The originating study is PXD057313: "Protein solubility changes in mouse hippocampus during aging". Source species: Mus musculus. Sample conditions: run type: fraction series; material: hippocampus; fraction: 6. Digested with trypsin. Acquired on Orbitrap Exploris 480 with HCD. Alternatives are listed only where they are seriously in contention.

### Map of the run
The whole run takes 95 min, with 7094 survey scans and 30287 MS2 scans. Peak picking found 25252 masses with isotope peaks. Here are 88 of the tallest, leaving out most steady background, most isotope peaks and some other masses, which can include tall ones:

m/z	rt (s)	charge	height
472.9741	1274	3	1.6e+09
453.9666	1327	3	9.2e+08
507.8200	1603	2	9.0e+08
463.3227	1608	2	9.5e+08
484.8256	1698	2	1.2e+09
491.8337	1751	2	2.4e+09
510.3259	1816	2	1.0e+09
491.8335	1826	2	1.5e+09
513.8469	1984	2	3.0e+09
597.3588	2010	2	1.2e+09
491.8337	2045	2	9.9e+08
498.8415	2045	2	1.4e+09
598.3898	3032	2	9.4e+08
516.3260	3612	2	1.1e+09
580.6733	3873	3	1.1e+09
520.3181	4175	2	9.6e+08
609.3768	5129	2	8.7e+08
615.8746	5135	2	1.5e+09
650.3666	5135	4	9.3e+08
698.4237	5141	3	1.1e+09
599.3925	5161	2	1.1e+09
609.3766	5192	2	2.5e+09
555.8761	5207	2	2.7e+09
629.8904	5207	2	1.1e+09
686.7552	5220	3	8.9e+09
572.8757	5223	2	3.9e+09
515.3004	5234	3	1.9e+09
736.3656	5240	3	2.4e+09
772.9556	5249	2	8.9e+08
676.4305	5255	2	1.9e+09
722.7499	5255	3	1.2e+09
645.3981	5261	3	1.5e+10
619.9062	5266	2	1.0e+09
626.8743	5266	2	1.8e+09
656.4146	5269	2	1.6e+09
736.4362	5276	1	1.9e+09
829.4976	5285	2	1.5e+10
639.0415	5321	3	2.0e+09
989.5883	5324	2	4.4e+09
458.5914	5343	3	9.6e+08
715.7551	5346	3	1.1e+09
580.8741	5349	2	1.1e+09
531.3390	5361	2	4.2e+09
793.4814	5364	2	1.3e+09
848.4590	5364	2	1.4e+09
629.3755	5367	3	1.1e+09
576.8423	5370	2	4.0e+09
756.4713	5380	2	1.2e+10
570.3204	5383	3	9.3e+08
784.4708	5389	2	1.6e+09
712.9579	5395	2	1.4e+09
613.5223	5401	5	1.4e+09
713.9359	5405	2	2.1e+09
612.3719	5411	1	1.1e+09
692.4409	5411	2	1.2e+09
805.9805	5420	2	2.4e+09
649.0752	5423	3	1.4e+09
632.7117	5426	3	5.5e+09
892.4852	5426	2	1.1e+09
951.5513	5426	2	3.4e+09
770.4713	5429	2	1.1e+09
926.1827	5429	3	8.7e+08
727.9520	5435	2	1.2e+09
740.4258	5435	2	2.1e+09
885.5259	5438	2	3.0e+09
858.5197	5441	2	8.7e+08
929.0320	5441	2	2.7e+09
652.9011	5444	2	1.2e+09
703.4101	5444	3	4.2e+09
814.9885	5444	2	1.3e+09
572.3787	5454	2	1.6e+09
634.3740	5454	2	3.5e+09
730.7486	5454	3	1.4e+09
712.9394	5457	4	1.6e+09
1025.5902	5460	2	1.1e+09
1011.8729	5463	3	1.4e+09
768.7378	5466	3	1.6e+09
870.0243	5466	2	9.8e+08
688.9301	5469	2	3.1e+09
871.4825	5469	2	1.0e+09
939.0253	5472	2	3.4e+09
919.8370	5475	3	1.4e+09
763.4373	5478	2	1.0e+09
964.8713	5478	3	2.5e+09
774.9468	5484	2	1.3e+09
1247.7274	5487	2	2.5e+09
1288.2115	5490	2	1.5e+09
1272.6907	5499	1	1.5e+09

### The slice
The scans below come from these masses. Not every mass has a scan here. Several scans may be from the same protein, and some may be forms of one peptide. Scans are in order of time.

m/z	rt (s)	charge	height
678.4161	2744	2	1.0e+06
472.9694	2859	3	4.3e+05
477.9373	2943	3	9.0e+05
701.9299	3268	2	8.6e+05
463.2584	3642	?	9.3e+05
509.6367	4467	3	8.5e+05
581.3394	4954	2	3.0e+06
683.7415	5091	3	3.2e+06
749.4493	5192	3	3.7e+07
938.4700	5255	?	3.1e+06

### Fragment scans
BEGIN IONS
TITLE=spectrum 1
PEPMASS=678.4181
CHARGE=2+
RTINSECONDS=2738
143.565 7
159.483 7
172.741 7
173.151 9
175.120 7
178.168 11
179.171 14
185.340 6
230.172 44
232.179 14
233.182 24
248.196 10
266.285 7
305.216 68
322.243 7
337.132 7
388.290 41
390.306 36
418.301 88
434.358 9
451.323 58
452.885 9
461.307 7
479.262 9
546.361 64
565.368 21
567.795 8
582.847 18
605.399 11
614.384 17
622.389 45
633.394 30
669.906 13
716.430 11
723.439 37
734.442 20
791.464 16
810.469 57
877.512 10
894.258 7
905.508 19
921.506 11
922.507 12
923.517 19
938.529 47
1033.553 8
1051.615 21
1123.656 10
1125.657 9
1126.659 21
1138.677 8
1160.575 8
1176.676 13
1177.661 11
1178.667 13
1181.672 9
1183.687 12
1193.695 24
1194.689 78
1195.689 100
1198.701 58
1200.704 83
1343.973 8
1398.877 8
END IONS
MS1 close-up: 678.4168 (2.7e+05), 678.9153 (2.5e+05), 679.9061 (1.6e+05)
Match: [+304.2071]-LQSTGNK[+304.2071]
Confidence in the match: 0.99
Protein: Zinc finger RNA-binding protein (Zfr, O88532)
Assigned peaks: 305.216 whole tag, 390.306 a1, 418.301 b1, 451.323 y1, 546.361 b2, 565.368 y2, 605.399 a3, 622.389 y3, 633.394 b3, 669.906 parent-NH3^2, 716.430 b4-H2O, 723.439 y4, 734.442 b4, 791.464 b5, 810.469 y5, 877.512 a6, 905.508 b6, 921.506 y6-NH3, 922.507 y6-NH3 iso1, 938.529 y6

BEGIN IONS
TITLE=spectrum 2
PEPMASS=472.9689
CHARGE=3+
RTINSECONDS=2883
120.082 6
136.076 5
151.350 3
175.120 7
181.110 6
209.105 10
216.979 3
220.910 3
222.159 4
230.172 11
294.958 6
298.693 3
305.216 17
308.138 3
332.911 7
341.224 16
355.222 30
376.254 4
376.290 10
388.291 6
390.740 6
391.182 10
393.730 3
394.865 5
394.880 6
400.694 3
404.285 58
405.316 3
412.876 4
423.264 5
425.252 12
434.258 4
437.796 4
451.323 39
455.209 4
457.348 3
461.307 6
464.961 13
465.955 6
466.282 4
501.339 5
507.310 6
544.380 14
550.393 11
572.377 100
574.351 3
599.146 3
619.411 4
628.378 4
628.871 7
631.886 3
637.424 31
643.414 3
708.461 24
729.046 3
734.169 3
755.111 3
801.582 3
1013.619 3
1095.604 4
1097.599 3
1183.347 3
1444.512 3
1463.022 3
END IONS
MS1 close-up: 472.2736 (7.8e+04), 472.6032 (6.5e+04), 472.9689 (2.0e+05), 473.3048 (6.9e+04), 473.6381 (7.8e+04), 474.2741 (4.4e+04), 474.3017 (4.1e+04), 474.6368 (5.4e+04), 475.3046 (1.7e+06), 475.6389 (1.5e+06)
Match: [+304.2071]-VPAHASVK[+304.2071]
Confidence in the match: 0.99
Protein: CUB and sushi domain-containing protein 3 (Csmd3, Q80T79)
Assigned peaks: 181.110 internal AH-CO, 209.105 internal AH, 305.216 whole tag, 355.222 b4^2, 376.290 a1, 390.740 b5^2, 404.285 b1, 423.264 y5^2, 425.252 b6-H2O^2, 434.258 b6^2, 451.323 y1, 501.339 b2, 507.310 y7^2, 544.380 a3, 550.393 y2, 572.377 b3, 619.411 y3-H2O, 637.424 y3, 708.461 y4, 1013.619 y7

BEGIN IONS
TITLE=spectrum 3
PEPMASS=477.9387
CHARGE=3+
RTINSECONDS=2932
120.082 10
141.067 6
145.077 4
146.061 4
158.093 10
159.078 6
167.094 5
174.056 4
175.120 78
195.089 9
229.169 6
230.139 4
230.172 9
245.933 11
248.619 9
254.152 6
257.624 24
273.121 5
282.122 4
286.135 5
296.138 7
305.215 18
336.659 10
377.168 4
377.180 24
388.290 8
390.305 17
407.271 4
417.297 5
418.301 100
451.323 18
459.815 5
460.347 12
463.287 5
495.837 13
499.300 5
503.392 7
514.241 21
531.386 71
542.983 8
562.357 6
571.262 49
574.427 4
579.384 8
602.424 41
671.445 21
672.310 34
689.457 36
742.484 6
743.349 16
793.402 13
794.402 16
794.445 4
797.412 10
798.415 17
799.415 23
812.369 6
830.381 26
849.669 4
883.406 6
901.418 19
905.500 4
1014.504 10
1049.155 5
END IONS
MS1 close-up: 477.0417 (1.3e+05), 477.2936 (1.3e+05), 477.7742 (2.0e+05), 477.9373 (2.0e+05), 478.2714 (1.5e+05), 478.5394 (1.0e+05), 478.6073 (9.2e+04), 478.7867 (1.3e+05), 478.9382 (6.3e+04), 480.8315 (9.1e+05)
Match: [+304.2071]-LLASATGHSDR
Confidence in the match: 0.99
Protein: Echinoderm microtubule-associated protein-like 6 (Eml6, Q5SQM0)
Assigned peaks: 141.067 internal AS-H2O, 158.093 y1-NH3, 159.078 internal AS, 167.094 internal GH-CO, 175.120 y1, 195.089 internal GH, 248.619 y4-H2O^2, 257.624 y4^2, 273.121 y2-NH3, 282.122 internal GHS, 286.135 y5^2, 296.138 internal TGH, 305.215 whole tag, 336.659 y6^2, 377.180 y3, 390.305 a1, 418.301 b1, 503.392 a2, 514.241 y4, 531.386 b2, 571.262 y5, 574.427 a3, 602.424 b3, 671.445 b4-H2O, 672.310 y6, 689.457 b4, 742.484 b5-H2O, 743.349 y7, 812.369 y8-H2O, 830.381 y8, 883.406 y9-H2O, 901.418 y9, 1014.504 y10

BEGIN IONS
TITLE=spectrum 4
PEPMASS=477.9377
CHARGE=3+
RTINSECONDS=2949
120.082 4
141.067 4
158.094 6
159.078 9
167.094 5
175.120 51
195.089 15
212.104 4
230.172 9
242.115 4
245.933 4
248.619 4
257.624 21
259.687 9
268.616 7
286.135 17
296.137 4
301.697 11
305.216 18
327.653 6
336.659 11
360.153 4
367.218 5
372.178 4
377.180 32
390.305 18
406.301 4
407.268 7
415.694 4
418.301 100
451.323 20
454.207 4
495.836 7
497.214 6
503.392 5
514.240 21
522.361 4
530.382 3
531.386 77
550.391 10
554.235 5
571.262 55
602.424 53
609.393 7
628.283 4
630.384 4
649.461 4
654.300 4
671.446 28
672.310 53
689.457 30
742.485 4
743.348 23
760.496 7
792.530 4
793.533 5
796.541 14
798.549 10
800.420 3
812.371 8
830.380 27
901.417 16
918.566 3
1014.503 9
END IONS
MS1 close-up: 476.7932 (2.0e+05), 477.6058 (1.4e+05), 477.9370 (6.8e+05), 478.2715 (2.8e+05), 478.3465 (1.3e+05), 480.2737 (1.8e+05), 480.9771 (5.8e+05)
Same precursor as scan 3 and at about the same time. Recurring here: scan 3's y5, y5^2, y6, y6^2, y7, y8, y9 and y10.
Match: [+304.2071]-LLASATGHSDR
Confidence in the match: 0.99
Protein: Echinoderm microtubule-associated protein-like 6 (Eml6, Q5SQM0)
Assigned peaks: 141.067 internal AS-H2O, 158.094 y1-NH3, 159.078 internal AS, 167.094 internal GH-CO, 175.120 y1, 195.089 internal GH, 248.619 y4-H2O^2, 257.624 y4^2, 286.135 y5^2, 296.137 internal TGH, 305.216 whole tag, 327.653 y6-H2O^2, 336.659 y6^2, 360.153 y3-NH3, 372.178 y7^2, 377.180 y3, 390.305 a1, 415.694 y8^2, 418.301 b1, 497.214 y4-NH3, 503.392 a2, 514.240 y4, 531.386 b2, 554.235 y5-NH3, 571.262 y5, 602.424 b3, 654.300 y6-H2O, 671.446 b4-H2O, 672.310 y6, 689.457 b4, 742.485 b5-H2O, 743.348 y7, 760.496 b5, 812.371 y8-H2O, 830.380 y8, 901.417 y9, 918.566 b7, 1014.503 y10

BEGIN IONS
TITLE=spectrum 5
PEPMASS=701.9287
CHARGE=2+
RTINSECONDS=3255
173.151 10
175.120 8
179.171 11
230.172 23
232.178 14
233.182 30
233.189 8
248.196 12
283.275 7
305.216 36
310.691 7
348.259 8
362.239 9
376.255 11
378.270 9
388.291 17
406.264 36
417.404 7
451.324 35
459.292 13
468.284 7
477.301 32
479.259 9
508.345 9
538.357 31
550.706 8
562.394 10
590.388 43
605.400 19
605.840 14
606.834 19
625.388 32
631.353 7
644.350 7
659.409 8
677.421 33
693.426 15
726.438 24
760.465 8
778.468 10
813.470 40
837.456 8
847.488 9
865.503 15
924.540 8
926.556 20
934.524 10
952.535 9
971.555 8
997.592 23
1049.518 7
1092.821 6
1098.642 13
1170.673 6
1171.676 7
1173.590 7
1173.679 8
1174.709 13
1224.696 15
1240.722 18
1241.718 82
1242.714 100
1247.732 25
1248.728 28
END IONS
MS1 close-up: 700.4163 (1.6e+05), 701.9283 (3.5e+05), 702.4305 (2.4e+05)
Match: [+304.2071]-TALSTSSK[+304.2071]
Confidence in the match: 0.99
Protein: Echinoderm microtubule-associated protein-like 6 (Eml6, Q5SQM0)
Assigned peaks: 305.216 whole tag, 378.270 a1, 406.264 b1, 451.324 y1, 459.292 b2-H2O, 477.301 b2, 538.357 y2, 562.394 a3, 590.388 b3, 625.388 y3, 659.409 b4-H2O, 677.421 b4, 726.438 y4, 760.465 b5-H2O, 778.468 b5, 813.470 y5, 847.488 b6-H2O, 865.503 b6, 924.540 a7, 926.556 y6, 934.524 b7-H2O, 952.535 b7, 997.592 y7

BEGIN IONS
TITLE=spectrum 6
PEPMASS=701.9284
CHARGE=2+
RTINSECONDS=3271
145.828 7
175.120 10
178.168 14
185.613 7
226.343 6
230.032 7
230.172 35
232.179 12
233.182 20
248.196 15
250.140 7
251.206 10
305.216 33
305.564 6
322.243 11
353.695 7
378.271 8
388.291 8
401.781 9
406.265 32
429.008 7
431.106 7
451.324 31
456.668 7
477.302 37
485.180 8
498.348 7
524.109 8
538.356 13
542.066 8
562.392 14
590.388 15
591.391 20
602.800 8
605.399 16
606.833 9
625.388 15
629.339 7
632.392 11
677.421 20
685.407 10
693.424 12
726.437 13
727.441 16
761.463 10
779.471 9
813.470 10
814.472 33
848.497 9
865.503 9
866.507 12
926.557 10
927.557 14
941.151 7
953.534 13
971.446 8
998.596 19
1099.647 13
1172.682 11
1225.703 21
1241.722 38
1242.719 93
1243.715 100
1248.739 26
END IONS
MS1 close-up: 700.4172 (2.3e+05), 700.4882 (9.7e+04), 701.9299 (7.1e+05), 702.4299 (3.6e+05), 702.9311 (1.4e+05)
Same precursor as scan 5 and at about the same time. Recurring here: that scan's b4, b6, y1, y2, y3, y4, y5 and y6.
Match: [+304.2071]-TALSTSSK[+304.2071]
Confidence in the match: 0.99
Protein: Echinoderm microtubule-associated protein-like 6 (Eml6, Q5SQM0)
Assigned peaks: 305.216 whole tag, 378.271 a1, 406.265 b1, 451.324 y1, 477.302 b2, 538.356 y2, 562.392 a3, 590.388 b3, 625.388 y3, 677.421 b4, 726.437 y4, 813.470 y5, 865.503 b6, 926.557 y6

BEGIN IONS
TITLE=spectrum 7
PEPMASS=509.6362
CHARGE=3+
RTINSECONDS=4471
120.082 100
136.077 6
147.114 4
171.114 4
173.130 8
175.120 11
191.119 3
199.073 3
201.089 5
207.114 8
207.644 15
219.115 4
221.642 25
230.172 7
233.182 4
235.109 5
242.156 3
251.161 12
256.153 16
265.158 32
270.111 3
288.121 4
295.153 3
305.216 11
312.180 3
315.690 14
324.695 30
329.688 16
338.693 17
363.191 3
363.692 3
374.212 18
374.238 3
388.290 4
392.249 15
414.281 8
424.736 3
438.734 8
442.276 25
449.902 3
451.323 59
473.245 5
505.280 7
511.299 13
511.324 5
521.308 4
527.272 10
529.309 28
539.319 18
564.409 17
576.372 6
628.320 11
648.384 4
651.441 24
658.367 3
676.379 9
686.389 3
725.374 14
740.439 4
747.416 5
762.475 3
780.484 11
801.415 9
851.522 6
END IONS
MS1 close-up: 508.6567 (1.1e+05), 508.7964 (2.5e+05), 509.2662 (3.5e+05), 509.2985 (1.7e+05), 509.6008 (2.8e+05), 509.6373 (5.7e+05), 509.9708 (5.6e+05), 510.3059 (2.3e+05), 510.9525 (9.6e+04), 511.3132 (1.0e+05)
Match: [+304.2071]-HSFAESLK[+304.2071]
Confidence in the match: 0.99
Protein: Protein FAM110B (Fam110b, Q8C739)
Assigned peaks: 120.082 imm(F), 191.119 internal FA-CO, 201.089 internal AE, 207.114 internal SF-CO, 219.115 internal FA, 221.642 b1^2, 235.109 internal SF, 256.153 b2-H2O^2, 265.158 b2^2, 270.111 internal AES-H2O, 288.121 internal AES, 305.216 whole tag, 329.688 b3-H2O^2, 338.693 b3^2, 374.212 b4^2, 414.281 a1, 438.734 b5^2, 442.276 b1, 451.323 y1, 473.245 b6-H2O^2, 511.299 b2-H2O, 529.309 b2, 564.409 y2, 648.384 a3, 651.441 y3, 658.367 b3-H2O, 676.379 b3, 747.416 b4, 762.475 y4-H2O, 780.484 y4, 851.522 y5

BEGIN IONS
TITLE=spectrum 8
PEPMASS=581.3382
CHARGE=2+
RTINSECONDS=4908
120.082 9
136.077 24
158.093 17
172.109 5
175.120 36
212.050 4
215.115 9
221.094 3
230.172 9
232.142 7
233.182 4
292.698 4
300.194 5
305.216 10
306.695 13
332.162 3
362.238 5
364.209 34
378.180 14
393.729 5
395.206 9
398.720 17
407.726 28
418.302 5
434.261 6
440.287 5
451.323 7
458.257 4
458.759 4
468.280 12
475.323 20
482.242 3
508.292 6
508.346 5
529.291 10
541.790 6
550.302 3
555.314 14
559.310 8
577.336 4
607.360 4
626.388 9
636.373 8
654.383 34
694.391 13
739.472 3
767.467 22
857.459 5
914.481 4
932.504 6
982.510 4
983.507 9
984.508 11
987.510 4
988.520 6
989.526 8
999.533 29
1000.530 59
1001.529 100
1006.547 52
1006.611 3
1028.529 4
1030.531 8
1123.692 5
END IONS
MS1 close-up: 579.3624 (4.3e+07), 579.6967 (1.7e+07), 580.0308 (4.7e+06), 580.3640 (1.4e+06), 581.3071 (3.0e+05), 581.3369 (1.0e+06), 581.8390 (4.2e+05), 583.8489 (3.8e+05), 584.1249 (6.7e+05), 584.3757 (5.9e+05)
Match: [+304.2071]-YSVIYGR
Confidence in the match: 0.99
Protein: NGFI-A-binding protein 2 (Nab2, Q61127)
Assigned peaks: 136.077 imm(Y), 158.093 y1-NH3, 175.120 y1, 215.115 y2-NH3, 232.142 y2, 300.194 internal SVI, 305.216 whole tag, 378.180 y3-NH3, 395.206 y3, 440.287 a1, 468.280 b1, 508.292 y4, 555.314 b2, 607.360 y5, 626.388 a3, 636.373 b3-H2O, 654.383 b3, 694.391 y6, 739.472 a4, 767.467 b4

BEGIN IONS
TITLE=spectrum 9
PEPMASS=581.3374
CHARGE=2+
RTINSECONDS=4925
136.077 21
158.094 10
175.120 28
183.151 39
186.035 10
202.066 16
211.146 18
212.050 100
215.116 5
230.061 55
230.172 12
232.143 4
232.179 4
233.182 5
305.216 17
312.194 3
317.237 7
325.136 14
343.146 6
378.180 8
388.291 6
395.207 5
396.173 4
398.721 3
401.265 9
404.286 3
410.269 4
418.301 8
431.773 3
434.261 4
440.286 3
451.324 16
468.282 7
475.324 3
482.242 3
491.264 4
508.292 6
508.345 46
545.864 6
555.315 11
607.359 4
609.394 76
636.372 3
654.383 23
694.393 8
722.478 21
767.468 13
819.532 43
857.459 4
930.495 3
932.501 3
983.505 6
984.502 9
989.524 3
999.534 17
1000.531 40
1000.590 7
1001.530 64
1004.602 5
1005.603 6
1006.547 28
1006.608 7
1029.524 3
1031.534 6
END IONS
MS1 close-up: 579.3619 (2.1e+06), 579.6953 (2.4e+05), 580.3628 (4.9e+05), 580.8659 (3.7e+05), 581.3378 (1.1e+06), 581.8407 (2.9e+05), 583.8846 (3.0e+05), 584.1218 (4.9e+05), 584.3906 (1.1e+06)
The same precursor as scan 8 and at about the same time. Recurring here: scan 8's b3, b4, y1, y2, y3, y4, y5 and y6.
Match: [+304.2071]-YSVIYGR
Confidence in the match: 0.99
Protein: NGFI-A-binding protein 2 (Nab2, Q61127)
Assigned peaks: 136.077 imm(Y), 158.094 y1-NH3, 175.120 y1, 215.116 y2-NH3, 232.143 y2, 305.216 whole tag, 378.180 y3-NH3, 395.207 y3, 440.286 a1, 468.282 b1, 491.264 y4-NH3, 508.292 y4, 555.315 b2, 607.359 y5, 636.372 b3-H2O, 654.383 b3, 694.393 y6, 767.468 b4

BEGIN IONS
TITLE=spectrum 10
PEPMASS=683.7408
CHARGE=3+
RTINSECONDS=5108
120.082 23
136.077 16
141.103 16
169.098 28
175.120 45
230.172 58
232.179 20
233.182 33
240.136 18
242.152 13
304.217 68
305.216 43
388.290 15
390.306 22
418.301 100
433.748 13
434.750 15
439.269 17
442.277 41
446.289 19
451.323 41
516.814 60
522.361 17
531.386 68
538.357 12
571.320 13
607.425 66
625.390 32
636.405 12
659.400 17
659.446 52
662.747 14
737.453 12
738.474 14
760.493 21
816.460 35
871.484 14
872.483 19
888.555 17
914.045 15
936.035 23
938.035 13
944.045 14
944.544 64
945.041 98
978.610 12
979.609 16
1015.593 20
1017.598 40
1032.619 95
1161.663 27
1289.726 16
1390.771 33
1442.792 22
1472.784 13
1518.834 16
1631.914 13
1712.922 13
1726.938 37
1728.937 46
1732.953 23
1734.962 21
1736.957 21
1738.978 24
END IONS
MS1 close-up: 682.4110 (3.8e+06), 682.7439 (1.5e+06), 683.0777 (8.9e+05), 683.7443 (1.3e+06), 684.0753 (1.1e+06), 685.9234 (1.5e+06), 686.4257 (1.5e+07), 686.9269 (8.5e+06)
Match: [+304.2071]-LLQTQEPVNDK[+304.2071]R
Confidence in the match: 0.99
Protein: Coiled-coil domain-containing protein 181 (Ccdc181, Q80ZU5)
Assigned peaks: 175.120 y1, 242.152 internal LQ, 304.217 y2^2, 305.216 whole tag, 390.306 a1, 418.301 b1, 516.814 y6^2, 531.386 b2, 607.425 y2, 659.446 b3, 760.493 b4, 816.460 y11^2, 888.555 b5, 1015.593 y6-NH3, 1017.598 b6, 1032.619 y6, 1161.663 y7, 1289.726 y8, 1390.771 y9, 1442.792 b10, 1518.834 y10, 1631.914 y11

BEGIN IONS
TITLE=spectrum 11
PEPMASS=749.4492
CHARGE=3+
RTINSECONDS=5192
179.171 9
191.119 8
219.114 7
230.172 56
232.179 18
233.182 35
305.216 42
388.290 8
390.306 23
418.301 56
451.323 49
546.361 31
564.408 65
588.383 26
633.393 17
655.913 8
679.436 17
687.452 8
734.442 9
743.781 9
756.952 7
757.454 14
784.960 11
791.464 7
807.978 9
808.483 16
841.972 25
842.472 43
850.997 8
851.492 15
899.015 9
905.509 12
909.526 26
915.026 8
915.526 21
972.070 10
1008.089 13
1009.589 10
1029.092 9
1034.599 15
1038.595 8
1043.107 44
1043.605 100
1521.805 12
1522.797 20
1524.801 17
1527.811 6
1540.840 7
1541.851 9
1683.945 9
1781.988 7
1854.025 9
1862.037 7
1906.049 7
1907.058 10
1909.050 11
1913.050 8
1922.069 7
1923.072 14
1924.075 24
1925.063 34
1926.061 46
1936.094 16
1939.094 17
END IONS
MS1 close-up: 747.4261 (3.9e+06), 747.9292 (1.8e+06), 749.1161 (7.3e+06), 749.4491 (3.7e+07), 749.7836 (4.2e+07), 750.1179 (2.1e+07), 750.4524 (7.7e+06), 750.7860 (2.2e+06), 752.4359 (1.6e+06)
Against scan 1, this peptide measures about 890.50 Da heavier. Shared peaks include that scan's b1, b2, b3, b4, b5, b6 and y1.
Match: [+304.2071]-LQSTGNK[+304.2071]TEDLK[+304.2071]
Confidence in the match: 0.99
Protein: Zinc finger RNA-binding protein (Zfr, O88532)
Assigned peaks: 305.216 whole tag, 390.306 a1, 418.301 b1, 451.323 y1, 546.361 b2, 564.408 y2, 633.393 b3, 679.436 y3, 734.442 b4, 743.781 parent-NH3^3, 756.952 y8^2, 791.464 b5, 808.483 y4, 841.972 b10^2, 842.472 b10^2 iso1, 850.997 y10^2, 851.492 y10^2 iso1, 905.509 b6, 909.526 y5, 915.026 y11^2, 1683.945 y10-NH3

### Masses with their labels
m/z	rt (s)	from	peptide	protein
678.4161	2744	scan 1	[+304.2071]-LQSTGNK[+304.2071]	Zfr
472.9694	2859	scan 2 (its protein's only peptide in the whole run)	[+304.2071]-VPAHASVK[+304.2071]	Csmd3 (rests on one peptide)
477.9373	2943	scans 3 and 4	[+304.2071]-LLASATGHSDR	Eml6
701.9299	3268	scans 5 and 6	[+304.2071]-TALSTSSK[+304.2071]	Eml6
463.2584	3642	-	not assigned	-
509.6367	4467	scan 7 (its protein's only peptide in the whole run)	[+304.2071]-HSFAESLK[+304.2071]	Fam110b (rests on one peptide)
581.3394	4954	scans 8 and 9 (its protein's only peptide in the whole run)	[+304.2071]-YSVIYGR	Nab2 (rests on one peptide)
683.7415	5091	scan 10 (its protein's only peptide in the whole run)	[+304.2071]-LLQTQEPVNDK[+304.2071]R	Ccdc181 (rests on one peptide)
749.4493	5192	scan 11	[+304.2071]-LQSTGNK[+304.2071]TEDLK[+304.2071]	Zfr
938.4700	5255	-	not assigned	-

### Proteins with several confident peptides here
- Scans 1 and 11: 2 peptides of Zinc finger RNA-binding protein (Zfr, O88532). These scans cover residues 510-521 of its 1074 residues.
- Scans 3, 4, 5 and 6: 2 peptides of Echinoderm microtubule-associated protein-like 6 (Eml6, Q5SQM0). These scans cover residues 142-152 and 944-951 of its 1958 residues.